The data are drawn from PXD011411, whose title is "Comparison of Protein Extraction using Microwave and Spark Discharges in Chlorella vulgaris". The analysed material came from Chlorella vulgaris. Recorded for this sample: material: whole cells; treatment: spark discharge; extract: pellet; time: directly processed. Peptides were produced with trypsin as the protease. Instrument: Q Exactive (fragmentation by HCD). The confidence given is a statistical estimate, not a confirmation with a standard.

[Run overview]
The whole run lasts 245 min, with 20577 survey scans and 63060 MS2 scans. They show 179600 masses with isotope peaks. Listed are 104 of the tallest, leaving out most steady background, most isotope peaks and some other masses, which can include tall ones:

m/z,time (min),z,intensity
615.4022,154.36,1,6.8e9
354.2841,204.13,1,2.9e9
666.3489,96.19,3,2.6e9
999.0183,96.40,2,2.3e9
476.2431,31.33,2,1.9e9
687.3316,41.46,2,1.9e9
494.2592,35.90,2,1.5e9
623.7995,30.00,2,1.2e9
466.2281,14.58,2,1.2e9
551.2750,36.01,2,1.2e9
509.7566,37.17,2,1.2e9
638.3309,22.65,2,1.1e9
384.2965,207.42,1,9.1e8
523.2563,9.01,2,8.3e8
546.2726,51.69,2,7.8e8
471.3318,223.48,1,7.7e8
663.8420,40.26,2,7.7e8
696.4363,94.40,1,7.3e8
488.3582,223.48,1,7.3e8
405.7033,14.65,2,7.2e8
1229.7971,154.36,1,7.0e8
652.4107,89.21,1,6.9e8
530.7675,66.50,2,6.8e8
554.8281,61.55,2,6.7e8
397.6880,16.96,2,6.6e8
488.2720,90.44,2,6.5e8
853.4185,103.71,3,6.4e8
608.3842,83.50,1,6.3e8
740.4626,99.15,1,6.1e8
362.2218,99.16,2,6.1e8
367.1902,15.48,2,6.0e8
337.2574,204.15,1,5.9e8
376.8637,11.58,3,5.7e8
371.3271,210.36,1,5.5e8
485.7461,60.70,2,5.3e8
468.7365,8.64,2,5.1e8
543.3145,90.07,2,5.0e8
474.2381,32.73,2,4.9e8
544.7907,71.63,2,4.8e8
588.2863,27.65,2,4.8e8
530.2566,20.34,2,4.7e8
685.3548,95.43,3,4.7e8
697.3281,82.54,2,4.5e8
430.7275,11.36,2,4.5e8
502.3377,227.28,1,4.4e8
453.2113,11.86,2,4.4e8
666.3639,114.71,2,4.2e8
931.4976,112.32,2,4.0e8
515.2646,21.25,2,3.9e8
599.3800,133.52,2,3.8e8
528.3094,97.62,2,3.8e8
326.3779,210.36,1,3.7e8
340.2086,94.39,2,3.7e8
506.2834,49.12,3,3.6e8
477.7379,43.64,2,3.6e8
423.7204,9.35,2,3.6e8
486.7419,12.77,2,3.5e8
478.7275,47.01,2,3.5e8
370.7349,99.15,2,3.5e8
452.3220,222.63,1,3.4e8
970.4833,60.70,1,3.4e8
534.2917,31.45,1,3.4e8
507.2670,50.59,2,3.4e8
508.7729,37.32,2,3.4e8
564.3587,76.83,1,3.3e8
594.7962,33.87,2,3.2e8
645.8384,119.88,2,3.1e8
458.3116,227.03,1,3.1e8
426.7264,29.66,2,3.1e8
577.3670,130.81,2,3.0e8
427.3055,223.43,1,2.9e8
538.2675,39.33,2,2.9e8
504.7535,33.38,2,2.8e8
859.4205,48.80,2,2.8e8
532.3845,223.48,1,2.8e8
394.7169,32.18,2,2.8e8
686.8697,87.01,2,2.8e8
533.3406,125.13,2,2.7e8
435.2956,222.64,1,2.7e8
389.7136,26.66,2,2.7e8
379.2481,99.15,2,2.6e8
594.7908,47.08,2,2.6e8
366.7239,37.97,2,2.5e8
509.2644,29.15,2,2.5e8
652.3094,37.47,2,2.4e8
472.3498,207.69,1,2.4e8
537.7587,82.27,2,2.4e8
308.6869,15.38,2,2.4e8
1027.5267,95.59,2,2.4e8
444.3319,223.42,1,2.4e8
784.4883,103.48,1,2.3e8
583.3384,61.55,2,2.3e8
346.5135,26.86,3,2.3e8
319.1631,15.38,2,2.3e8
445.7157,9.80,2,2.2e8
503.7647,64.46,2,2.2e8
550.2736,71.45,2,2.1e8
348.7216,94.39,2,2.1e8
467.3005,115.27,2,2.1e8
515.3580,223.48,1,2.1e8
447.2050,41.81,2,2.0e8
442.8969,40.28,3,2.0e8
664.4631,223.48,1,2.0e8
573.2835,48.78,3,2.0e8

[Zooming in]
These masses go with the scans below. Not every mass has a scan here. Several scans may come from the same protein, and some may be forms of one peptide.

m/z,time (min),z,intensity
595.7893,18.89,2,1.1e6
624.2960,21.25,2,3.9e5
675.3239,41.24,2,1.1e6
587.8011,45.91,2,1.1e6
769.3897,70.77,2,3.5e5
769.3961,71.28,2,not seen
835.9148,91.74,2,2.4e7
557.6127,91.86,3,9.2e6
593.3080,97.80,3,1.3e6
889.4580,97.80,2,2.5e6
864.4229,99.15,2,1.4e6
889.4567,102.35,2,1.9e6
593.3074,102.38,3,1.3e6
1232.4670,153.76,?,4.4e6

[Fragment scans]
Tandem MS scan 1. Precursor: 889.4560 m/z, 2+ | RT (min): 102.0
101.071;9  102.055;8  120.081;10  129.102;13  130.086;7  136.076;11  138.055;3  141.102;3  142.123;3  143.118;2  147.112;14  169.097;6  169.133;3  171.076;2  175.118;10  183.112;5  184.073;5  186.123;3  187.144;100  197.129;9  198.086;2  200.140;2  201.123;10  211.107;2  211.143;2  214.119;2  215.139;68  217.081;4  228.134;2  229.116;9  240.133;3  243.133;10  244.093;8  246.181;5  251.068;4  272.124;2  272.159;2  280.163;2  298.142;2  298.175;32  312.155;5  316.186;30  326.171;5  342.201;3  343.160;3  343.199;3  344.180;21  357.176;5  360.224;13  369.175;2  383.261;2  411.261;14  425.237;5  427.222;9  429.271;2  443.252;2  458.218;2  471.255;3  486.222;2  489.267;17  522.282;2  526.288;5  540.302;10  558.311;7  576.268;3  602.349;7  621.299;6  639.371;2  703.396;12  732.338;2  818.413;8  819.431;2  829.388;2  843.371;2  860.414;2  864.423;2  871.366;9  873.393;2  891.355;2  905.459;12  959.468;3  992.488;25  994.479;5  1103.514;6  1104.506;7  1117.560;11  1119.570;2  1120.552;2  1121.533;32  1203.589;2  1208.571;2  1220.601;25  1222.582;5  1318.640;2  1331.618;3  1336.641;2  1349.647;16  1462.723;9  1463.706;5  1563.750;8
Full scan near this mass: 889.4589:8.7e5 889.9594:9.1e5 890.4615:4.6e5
Ions assigned: 102.06 E immonium; 129.10 y1-18; 130.09 y1-17; 147.11 y1; 186.12 internal NV-28; 187.14 a2; 197.13 b2-18; 201.12 internal EV-28; 211.11 internal EV-18; 214.12 internal NV; 215.14 b2; 217.08 internal ES; 229.12 internal EV; 243.13 internal LE; 244.09 internal EN; 246.18 y2; 298.18 b3-18; 316.19 b3; 326.17 internal TLE-18; 342.20 internal LEV; 343.16 internal ENV; 343.20 y3-17; 344.18 internal TLE; 357.18 internal IEN; 360.22 y3; 411.26 b4-18; 429.27 b4; 443.25 internal TLEV; 471.26 y4-18; 489.27 y4; 540.30 b5-18; 558.31 b5; 602.35 y5; 639.37 b6-18; 703.40 y6; 905.46 y8; 992.49 y9; 1103.51 y10-18; 1104.51 y10-17; 1121.53 y10; 1220.60 y11; 1331.62 y12-18; 1349.65 y12; 1462.72 y13
First choice: TITLEVESSDTIENVK 99%
From: Polyubiquitin (D9Q98_006224, A0A9D4Z0P0)

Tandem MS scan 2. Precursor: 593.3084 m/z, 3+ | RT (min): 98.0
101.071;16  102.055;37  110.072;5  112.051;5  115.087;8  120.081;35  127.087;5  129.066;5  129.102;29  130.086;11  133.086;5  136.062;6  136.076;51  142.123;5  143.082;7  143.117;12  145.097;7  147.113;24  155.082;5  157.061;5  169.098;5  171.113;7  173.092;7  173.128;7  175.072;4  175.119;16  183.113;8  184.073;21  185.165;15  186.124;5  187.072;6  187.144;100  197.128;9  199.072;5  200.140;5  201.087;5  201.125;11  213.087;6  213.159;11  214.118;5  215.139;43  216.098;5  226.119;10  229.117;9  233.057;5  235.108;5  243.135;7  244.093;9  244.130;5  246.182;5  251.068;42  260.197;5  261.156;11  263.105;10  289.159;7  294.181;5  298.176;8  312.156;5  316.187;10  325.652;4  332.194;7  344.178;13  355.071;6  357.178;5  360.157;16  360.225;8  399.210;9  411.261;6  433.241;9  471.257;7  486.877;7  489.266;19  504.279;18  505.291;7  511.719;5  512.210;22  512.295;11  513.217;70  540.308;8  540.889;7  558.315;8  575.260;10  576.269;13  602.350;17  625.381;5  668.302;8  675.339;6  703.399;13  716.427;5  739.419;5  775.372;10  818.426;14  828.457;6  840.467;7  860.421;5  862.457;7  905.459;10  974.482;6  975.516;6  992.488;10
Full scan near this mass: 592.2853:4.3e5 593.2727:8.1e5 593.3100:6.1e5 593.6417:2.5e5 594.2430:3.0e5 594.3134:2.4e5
Same neutral mass as scan 1, in a different charge state, but 4 min earlier. The peaks in common include scan 1's y1, y2, y3, y4, y5, y6, y8 and y9.
Ions assigned: 102.06 E immonium; 129.10 y1-18; 130.09 y1-17; 147.11 y1; 187.14 a2; 197.13 b2-18; 215.14 b2; 246.18 y2; 298.18 b3-18; 316.19 b3; 357.18 internal IEN; 360.23 y3; 411.26 b4-18; 471.26 y4-18; 489.27 y4; 540.31 b5-18; 558.32 b5; 602.35 y5; 703.40 y6; 818.43 y7; 905.46 y8; 974.48 y9-18; 992.49 y9
First choice: TITLEVESSDTIENVK 99%
From: Polyubiquitin (D9Q98_006224, A0A9D4Z0P0)

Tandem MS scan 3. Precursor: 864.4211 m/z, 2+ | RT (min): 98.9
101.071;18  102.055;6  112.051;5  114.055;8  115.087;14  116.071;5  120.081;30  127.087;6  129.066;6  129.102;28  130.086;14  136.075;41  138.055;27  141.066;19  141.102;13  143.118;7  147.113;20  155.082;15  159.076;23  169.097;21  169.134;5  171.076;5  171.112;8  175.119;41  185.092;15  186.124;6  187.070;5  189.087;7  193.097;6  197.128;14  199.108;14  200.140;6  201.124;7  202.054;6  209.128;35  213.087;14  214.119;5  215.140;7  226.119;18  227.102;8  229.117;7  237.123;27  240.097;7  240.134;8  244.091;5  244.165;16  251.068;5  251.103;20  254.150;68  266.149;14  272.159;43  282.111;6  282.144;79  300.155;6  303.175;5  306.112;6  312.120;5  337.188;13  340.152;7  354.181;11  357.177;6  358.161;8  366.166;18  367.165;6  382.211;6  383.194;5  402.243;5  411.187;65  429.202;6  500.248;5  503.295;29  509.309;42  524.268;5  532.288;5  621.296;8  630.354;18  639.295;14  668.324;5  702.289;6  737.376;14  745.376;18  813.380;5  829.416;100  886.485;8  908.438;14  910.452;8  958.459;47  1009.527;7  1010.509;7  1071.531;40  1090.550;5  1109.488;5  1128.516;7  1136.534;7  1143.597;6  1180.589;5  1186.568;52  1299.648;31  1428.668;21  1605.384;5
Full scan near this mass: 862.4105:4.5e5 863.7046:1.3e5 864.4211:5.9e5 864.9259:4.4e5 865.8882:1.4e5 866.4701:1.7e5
Ions assigned: 101.07 Q immonium; 102.06 E immonium; 159.08 a1; 175.12 y1; 272.16 a2; 282.14 b2-18; 300.16 b2; 303.18 y2; 340.15 internal EID-18; 358.16 internal EID; 402.24 y3; 411.19 b3-18; 429.20 b3; 503.30 y4; 524.27 b4-18; 639.30 b5-18; 829.42 y7; 958.46 y8; 1071.53 y9; 1186.57 y10; 1299.65 y11; 1428.67 y12
First choice: E[+57.0215]IEIDIEPNDTVQR 60%; alternatively [+57.0215]-EIEIDIEPNDTVQR 20%
Same sequence; the site is what is uncertain.
From: Polyubiquitin (D9Q98_006224, A0A9D4Z0P0), if the peptide is right

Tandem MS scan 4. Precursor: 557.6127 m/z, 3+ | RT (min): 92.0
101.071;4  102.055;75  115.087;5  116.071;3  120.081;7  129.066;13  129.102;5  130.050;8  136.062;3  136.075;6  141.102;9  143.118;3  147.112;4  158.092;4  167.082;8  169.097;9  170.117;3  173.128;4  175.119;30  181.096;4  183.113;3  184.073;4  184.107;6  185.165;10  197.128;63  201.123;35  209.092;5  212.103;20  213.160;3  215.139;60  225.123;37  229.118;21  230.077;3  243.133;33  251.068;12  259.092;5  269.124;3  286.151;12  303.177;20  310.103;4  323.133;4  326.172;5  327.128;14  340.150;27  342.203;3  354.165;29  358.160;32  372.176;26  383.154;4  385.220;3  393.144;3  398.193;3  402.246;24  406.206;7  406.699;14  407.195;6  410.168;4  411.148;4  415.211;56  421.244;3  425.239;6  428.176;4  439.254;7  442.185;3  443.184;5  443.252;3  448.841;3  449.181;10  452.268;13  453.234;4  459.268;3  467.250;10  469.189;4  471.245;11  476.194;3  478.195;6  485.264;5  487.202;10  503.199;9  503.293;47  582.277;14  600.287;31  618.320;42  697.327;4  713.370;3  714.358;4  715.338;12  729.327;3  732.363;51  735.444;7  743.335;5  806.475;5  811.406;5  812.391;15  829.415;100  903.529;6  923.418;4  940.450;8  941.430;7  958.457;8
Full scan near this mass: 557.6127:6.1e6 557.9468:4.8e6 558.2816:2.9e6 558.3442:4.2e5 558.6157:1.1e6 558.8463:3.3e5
Ions assigned: 101.07 Q immonium; 102.06 a1; 158.09 y1-17; 173.13 internal TV-28; 175.12 y1; 183.11 internal TV-18; 184.11 internal PN-28; 201.12 internal TV; 212.10 internal PN; 215.14 a2; 225.12 b2-18; 229.12 internal ID; 230.08 internal ND; 243.13 b2; 286.15 y2-17; 303.18 y2; 327.13 internal PND; 340.15 internal EID-18; 342.20 internal IDI; 354.17 b3-18; 358.16 internal EID; 372.18 b3; 385.22 y3-17; 402.25 y3; 406.21 y7-18^2; 406.70 y7-17^2; 415.21 y7^2; 428.18 internal PNDT; 467.25 b4-18; 471.25 internal IEID; 485.26 b4; 503.29 y4; 582.28 b5-18; 600.29 b5; 618.32 y5; 713.37 b6; 714.36 y6-18; 715.34 y6-17; 732.36 y6; 811.41 y7-18; 812.39 y7-17; 829.42 y7; 940.45 y8-18; 941.43 y8-17; 958.46 y8
First choice: EIEIDIEPNDTVQR 99%
From: Polyubiquitin (D9Q98_006224, A0A9D4Z0P0)

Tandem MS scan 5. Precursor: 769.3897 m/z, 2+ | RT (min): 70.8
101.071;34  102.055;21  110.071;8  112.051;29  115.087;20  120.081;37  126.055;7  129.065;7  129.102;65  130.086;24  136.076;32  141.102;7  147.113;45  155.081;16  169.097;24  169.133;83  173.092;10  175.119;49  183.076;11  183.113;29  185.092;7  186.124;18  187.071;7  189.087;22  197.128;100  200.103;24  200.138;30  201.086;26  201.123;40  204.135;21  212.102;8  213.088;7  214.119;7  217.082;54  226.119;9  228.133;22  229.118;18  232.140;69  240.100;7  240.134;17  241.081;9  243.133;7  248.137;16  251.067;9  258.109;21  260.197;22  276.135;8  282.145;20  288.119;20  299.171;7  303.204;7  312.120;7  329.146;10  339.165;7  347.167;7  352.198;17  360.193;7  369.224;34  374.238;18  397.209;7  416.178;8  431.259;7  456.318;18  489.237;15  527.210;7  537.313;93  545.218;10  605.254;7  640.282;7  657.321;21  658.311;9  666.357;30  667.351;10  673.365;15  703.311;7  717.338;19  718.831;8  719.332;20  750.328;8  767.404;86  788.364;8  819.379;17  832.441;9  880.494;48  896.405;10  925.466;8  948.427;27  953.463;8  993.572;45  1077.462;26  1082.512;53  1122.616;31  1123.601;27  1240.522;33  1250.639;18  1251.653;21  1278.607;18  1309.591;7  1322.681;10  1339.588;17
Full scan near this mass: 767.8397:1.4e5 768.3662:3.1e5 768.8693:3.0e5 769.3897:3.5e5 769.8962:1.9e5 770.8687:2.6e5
Ions assigned: 101.07 Q immonium; 102.06 E immonium; 175.12 y1; 189.09 a2; 217.08 b2; 288.12 b3; 329.15 internal EAQ; 352.20 y3-17; 369.22 y3; 416.18 b4; 527.21 b5-18; 537.31 y5; 545.22 b5; 666.36 y6; 767.40 y7; 880.49 y8; 993.57 y9; 1122.62 y10
First choice: SEAQELLTEPAPPR 90%
From: Septin-type G domain-containing protein (D9Q98_001397, A0A9D4Z215)

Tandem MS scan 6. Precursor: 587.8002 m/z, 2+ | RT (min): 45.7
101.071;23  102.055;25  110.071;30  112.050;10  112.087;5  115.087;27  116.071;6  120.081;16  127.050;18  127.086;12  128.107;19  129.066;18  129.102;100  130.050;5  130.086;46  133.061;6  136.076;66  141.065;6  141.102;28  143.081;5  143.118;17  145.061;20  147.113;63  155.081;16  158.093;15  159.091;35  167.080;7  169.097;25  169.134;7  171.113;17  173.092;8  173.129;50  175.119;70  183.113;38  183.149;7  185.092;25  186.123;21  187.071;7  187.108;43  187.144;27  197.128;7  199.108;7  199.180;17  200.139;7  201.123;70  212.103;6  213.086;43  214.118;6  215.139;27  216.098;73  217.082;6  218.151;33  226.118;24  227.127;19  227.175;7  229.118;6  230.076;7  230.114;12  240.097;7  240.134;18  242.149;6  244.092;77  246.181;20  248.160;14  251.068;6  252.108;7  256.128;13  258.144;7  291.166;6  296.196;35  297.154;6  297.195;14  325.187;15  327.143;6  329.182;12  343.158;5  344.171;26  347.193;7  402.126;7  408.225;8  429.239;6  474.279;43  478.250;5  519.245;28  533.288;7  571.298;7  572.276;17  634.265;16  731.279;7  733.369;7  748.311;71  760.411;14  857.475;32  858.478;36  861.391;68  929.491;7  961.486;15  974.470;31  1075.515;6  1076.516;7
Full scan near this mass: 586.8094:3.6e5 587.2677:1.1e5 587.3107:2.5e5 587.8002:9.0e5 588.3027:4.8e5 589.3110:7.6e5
Ions assigned: 102.06 E immonium; 129.10 y1-18; 130.09 y1-17; 147.11 y1; 173.13 a2; 183.11 b2-18; 200.14 y2-18; 201.12 b2; 218.15 y2; 296.20 b3-18; 329.18 y3-18; 343.16 internal LND; 347.19 y3; 402.13 internal NDGD; 519.25 y5; 634.27 y6; 731.28 y7-17; 748.31 y7; 861.39 y8; 974.47 y9; 1075.52 y10; 1076.52 y10+i
First choice: VTILNDGDEAK 99%
From: NAD-dependent epimerase/dehydratase domain-containing protein (D9Q98_004828, A0A9D4TN39)

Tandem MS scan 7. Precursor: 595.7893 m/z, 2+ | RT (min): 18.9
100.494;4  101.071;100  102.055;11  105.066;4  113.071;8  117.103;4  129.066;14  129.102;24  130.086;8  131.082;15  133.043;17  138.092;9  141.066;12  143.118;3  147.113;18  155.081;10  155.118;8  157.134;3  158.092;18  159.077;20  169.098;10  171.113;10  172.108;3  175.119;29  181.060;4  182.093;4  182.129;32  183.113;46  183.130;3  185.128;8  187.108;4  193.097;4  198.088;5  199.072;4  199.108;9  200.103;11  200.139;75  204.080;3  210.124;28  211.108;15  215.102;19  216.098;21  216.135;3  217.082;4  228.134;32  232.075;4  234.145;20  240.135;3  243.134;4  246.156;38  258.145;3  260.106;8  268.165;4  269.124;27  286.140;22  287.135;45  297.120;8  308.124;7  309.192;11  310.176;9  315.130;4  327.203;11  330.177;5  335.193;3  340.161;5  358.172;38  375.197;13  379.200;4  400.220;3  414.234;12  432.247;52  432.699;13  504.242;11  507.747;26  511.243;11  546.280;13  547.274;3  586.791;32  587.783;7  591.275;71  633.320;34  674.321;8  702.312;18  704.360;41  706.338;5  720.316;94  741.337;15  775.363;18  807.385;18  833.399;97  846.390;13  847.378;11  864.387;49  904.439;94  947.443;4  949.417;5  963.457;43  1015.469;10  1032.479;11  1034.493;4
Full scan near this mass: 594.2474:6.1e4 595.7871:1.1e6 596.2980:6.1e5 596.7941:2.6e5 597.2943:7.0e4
Ions assigned: 101.07 Q immonium; 102.06 E immonium; 131.08 a2; 141.07 b2-18; 158.09 y1-17; 159.08 b2; 175.12 y1; 246.16 y2; 269.12 b3-18; 287.14 b3; 330.18 a4; 340.16 b4-18; 358.17 b4; 375.20 y3; 400.22 internal SQAL; 504.24 y4; 507.75 y9-18^2; 591.28 y5; 702.31 y6-18; 720.32 y6; 833.40 y7; 904.44 y8; 1015.47 y9-17
First choice: ASQALESEEAR 90%
From: Septin-type G domain-containing protein (D9Q98_001397, A0A9D4Z215)

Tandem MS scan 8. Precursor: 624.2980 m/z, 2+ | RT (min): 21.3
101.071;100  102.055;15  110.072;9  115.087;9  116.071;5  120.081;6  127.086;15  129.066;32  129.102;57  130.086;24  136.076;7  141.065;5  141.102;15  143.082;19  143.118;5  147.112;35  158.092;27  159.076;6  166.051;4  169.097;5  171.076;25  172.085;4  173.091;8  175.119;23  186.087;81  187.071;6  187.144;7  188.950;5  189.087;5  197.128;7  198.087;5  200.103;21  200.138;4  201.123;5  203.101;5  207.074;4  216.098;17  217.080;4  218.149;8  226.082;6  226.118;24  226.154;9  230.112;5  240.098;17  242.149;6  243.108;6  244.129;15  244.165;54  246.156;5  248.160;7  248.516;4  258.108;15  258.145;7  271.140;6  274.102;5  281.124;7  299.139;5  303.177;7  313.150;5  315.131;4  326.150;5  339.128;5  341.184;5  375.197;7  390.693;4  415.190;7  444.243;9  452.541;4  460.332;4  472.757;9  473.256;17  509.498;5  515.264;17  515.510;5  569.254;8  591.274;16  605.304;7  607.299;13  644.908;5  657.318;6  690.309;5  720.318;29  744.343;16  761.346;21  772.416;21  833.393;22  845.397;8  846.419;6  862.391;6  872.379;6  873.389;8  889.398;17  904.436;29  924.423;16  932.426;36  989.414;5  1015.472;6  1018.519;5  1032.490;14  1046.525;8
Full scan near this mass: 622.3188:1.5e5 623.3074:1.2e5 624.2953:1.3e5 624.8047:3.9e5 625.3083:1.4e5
Compared with scan 7, this peptide measures about 57.02 Da heavier. Shared peaks include that scan's y1, y2, y3, y5, y6, y7 and y8. Moved by the same mass: that scan's b2 to 216.10, b4 to 415.19.
Ions assigned: 101.07 a1; 102.06 E immonium; 129.07 b1; 158.09 y1-17; 175.12 y1; 198.09 b2-18; 216.10 b2; 246.16 y2; 326.15 b3-18; 375.20 y3; 415.19 b4; 591.27 y5; 657.32 b6; 720.32 y6; 744.34 b7; 833.39 y7; 845.40 a8; 873.39 b8; 904.44 y8; 1015.47 y9-17; 1032.49 y9
First choice: [+57.0215]-ASQALESEEAR 80%
From: Septin-type G domain-containing protein (D9Q98_001397, A0A9D4Z215), if the peptide is right

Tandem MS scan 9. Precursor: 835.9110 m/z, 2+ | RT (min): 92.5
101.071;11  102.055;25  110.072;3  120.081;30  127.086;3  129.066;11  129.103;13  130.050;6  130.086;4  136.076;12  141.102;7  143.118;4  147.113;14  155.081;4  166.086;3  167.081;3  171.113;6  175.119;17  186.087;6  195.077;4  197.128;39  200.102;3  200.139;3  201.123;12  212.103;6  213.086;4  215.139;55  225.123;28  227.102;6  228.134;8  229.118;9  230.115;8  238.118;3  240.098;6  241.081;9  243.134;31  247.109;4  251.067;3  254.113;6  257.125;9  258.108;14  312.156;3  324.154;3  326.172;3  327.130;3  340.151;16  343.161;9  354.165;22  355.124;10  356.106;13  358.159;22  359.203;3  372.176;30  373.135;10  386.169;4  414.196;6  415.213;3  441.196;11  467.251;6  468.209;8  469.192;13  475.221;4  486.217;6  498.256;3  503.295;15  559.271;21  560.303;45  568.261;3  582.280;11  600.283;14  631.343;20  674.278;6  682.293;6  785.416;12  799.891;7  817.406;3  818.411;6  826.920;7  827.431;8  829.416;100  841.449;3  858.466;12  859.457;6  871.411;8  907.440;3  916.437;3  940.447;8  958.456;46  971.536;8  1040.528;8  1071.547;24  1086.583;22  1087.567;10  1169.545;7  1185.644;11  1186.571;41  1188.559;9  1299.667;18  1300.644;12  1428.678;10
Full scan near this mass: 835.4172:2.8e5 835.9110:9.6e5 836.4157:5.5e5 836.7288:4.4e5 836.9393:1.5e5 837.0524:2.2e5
Same neutral mass as scan 4, at another charge. Recurring here: scan 4's b2, b3, b5, y1, y4, y7, y7^2 and y8.
Ions assigned: 101.07 Q immonium; 102.06 a1; 175.12 y1; 200.14 internal VQ-28; 201.12 internal TV; 212.10 internal PN; 215.14 a2; 225.12 b2-18; 227.10 internal EP; 228.13 internal VQ; 229.12 internal ID; 243.13 b2; 327.13 internal PND; 340.15 internal EID-18; 354.17 b3-18; 358.16 internal EID; 372.18 b3; 415.21 y7^2; 467.25 b4-18; 503.30 y4; 582.28 b5-18; 600.28 b5; 826.92 precursor-18^2; 829.42 y7; 940.45 y8-18; 958.46 y8; 1071.55 y9; 1169.55 y10-17; 1186.57 y10; 1299.67 y11; 1428.68 y12
First choice: EIEIDIEPNDTVQR 99%
From: Polyubiquitin (D9Q98_006224, A0A9D4Z0P0)
Looks chimeric with: QEDLVDINLAPSSAAK/2 at m/z 835.93, with 147.11 y1; 258.11 b2; 373.14 b3; 486.22 b4; 560.30 y6; 631.34 y7; 858.47 y9; 1040.53 b9; 1086.58 y11; 1185.64 y12

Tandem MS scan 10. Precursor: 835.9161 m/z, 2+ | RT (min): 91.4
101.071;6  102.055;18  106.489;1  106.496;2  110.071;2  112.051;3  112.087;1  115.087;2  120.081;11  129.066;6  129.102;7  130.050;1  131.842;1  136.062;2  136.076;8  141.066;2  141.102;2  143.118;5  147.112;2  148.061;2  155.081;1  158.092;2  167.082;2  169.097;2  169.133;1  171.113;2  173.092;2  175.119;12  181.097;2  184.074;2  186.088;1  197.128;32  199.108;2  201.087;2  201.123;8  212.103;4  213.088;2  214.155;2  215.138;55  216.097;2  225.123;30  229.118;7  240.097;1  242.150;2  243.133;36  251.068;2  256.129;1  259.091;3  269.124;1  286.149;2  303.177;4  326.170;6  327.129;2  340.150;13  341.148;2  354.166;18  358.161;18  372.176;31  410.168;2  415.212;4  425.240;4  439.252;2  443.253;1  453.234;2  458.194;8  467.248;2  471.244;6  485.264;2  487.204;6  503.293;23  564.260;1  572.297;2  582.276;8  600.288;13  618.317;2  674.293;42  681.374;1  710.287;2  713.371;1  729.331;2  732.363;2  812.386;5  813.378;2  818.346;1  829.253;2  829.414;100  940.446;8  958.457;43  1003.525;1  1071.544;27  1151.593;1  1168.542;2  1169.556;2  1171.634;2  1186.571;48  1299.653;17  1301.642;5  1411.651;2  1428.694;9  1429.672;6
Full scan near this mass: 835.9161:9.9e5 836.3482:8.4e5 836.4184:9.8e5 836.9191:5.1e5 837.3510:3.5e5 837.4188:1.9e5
The same neutral mass as scan 4, in a different charge state. Recurring here: scan 4's y1, y2, y4, y5, y6, y7, y7^2 and y8.
Ions assigned: 101.07 Q immonium; 102.06 a1; 112.09 R-17 immonium; 158.09 y1-17; 175.12 y1; 201.12 internal TV; 212.10 internal PN; 215.14 a2; 225.12 b2-18; 229.12 internal ID; 243.13 b2; 286.15 y2-17; 303.18 y2; 327.13 internal PND; 340.15 internal EID-18; 341.15 internal EPN; 354.17 b3-18; 358.16 internal EID; 372.18 b3; 415.21 y7^2; 467.25 b4-18; 471.24 internal IEID; 485.26 b4; 503.29 y4; 582.28 b5-18; 600.29 b5; 618.32 y5; 713.37 b6; 732.36 y6; 812.39 y7-17; 829.41 y7; 940.45 y8-18; 958.46 y8; 1071.54 y9; 1168.54 b10; 1186.57 y10; 1299.65 y11; 1428.69 y12
First choice: EIEIDIEPNDTVQR 99%
From: Polyubiquitin (D9Q98_006224, A0A9D4Z0P0)

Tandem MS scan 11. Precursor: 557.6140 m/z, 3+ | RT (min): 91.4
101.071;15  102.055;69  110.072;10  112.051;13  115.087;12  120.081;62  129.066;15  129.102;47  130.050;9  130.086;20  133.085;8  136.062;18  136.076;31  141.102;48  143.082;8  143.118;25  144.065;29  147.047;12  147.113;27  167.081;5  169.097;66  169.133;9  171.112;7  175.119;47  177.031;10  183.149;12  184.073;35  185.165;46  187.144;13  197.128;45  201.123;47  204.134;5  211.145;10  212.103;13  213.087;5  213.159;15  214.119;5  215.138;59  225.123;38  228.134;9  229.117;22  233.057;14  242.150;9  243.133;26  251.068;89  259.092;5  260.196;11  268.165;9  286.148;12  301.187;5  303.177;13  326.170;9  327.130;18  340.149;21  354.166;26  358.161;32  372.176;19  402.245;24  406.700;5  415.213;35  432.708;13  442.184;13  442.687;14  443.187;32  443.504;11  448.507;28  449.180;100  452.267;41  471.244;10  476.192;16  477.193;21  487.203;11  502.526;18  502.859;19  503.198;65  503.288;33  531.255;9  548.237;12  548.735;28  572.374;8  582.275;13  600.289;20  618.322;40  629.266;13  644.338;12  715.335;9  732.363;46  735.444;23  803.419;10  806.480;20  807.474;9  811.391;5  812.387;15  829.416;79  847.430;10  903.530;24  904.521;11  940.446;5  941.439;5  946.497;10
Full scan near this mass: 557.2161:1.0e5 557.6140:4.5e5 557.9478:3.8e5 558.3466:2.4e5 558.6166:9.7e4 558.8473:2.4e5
Same neutral mass as scan 10, in a different charge state and at about the same time. Recurring here: that scan's b5, y1, y2, y4, y5, y6, y7 and y7^2.
Ions assigned: 101.07 Q immonium; 102.06 a1; 175.12 y1; 215.14 a2; 225.12 b2-18; 243.13 b2; 286.15 y2-17; 303.18 y2; 327.13 internal PND; 340.15 internal EID-18; 354.17 b3-18; 358.16 internal EID; 372.18 b3; 402.25 y3; 406.70 y7-17^2; 415.21 y7^2; 471.24 internal IEID; 503.29 y4; 582.28 b5-18; 600.29 b5; 618.32 y5; 715.34 y6-17; 732.36 y6; 812.39 y7-17; 829.42 y7; 940.45 y8-18; 941.44 y8-17
First choice: EIEIDIEPNDTVQR 99%
From: Polyubiquitin (D9Q98_006224, A0A9D4Z0P0)

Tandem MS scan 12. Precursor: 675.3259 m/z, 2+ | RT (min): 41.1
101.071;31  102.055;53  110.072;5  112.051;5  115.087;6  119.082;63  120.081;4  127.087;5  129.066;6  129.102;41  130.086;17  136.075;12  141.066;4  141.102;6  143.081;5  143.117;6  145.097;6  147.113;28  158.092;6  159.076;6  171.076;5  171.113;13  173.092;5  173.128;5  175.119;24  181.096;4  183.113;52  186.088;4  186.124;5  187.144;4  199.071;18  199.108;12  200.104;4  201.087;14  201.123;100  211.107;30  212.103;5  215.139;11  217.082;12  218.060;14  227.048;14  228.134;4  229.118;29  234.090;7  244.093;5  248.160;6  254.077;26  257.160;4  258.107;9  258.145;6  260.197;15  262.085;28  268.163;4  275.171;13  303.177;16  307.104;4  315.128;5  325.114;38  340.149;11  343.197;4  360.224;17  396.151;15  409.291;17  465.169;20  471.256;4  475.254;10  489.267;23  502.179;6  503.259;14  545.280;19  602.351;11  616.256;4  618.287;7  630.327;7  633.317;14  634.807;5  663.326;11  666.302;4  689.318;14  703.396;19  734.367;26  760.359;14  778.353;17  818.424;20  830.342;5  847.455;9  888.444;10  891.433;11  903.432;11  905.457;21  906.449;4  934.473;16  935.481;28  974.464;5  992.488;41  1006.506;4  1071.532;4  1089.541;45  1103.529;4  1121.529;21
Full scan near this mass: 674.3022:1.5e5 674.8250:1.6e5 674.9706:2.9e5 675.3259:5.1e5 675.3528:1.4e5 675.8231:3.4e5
Compared with scan 1, this peptide measures about 428.26 Da lighter. Recurring here: scan 1's y1, y3, y4, y5, y6, y8, y9 and y10.
Ions assigned: 102.06 a1; 129.10 y1-18; 130.09 y1-17; 147.11 y1; 201.12 a2; 211.11 b2-18; 229.12 b2; 340.15 b3-18; 343.20 y3-17; 360.22 y3; 471.26 y4-18; 489.27 y4; 602.35 y5; 703.40 y6; 818.42 y7; 905.46 y8; 992.49 y9; 1103.53 y10-18; 1121.53 y10
First choice: EVESSDTIENVK 99%
From: Polyubiquitin (D9Q98_006224, A0A9D4Z0P0)

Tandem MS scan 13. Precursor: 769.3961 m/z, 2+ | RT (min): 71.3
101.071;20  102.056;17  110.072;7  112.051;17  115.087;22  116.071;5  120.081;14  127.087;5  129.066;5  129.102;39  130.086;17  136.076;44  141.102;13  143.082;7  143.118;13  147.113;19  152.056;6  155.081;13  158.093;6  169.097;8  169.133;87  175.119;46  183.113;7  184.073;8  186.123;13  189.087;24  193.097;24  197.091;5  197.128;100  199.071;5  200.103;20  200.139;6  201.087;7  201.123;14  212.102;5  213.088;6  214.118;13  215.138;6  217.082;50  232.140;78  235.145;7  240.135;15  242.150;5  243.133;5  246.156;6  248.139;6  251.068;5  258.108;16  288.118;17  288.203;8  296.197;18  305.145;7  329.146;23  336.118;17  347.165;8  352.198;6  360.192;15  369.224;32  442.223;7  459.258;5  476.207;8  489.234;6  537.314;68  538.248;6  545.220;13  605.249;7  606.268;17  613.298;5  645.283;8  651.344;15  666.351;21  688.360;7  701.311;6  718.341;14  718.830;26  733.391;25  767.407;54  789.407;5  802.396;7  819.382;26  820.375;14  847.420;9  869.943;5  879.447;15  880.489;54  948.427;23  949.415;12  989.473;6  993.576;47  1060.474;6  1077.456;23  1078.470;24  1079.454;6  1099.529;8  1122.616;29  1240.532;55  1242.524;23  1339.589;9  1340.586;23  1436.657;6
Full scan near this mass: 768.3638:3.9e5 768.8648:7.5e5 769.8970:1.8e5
Same precursor as scan 5. The peaks in common include scan 5's y1, y3, y5, y6, y7, y8, y9 and y10.
Ions assigned: 101.07 Q immonium; 102.06 E immonium; 158.09 y1-17; 175.12 y1; 189.09 a2; 199.07 b2-18; 217.08 b2; 288.12 b3; 329.15 internal EAQ; 352.20 y3-17; 369.22 y3; 537.31 y5; 545.22 b5; 666.35 y6; 767.41 y7; 880.49 y8; 993.58 y9; 1122.62 y10
First choice: SEAQELLTEPAPPR 99%
From: Septin-type G domain-containing protein (D9Q98_001397, A0A9D4Z215)

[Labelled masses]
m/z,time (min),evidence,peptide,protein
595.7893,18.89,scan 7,ASQALESEEAR,Septin-type G domain-containing protein (A0A9D4Z215)
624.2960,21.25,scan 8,[+57.0215]-ASQALESEEAR (uncertain),"Septin-type G domain-containing protein (A0A9D4Z215), if the peptide is right"
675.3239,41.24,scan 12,EVESSDTIENVK,Polyubiquitin (A0A9D4Z0P0)
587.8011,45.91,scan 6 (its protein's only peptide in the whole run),VTILNDGDEAK,NAD-dependent epimerase/dehydratase domain-containing protein (A0A9D4TN39) (rests on one peptide)
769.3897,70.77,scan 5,SEAQELLTEPAPPR,Septin-type G domain-containing protein (A0A9D4Z215)
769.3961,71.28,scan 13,SEAQELLTEPAPPR,Septin-type G domain-containing protein (A0A9D4Z215)
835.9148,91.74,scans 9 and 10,EIEIDIEPNDTVQR,Polyubiquitin (A0A9D4Z0P0)
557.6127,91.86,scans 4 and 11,EIEIDIEPNDTVQR,Polyubiquitin (A0A9D4Z0P0)
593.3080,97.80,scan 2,TITLEVESSDTIENVK,Polyubiquitin (A0A9D4Z0P0)
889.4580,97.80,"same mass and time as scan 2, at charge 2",TITLEVESSDTIENVK,Polyubiquitin (A0A9D4Z0P0)
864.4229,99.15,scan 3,E[+57.0215]IEIDIEPNDTVQR (uncertain),"Polyubiquitin (A0A9D4Z0P0), if the peptide is right"
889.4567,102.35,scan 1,TITLEVESSDTIENVK,Polyubiquitin (A0A9D4Z0P0)
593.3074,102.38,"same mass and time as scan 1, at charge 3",TITLEVESSDTIENVK,Polyubiquitin (A0A9D4Z0P0)
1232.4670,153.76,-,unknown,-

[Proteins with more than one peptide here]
- Scans 1, 2, 4, 9, 10, 11 and 12: 3 peptides of Polyubiquitin (D9Q98_006224, A0A9D4Z0P0). These scans cover residues 88-103 and 164-177 of its 233 residues. Scan 3 may belong here too.
- Scans 5, 7 and 13: 2 peptides of Septin-type G domain-containing protein (D9Q98_001397, A0A9D4Z215). These scans cover residues 14-27 and 532-542 of its 576 residues. Scan 8 may belong here too.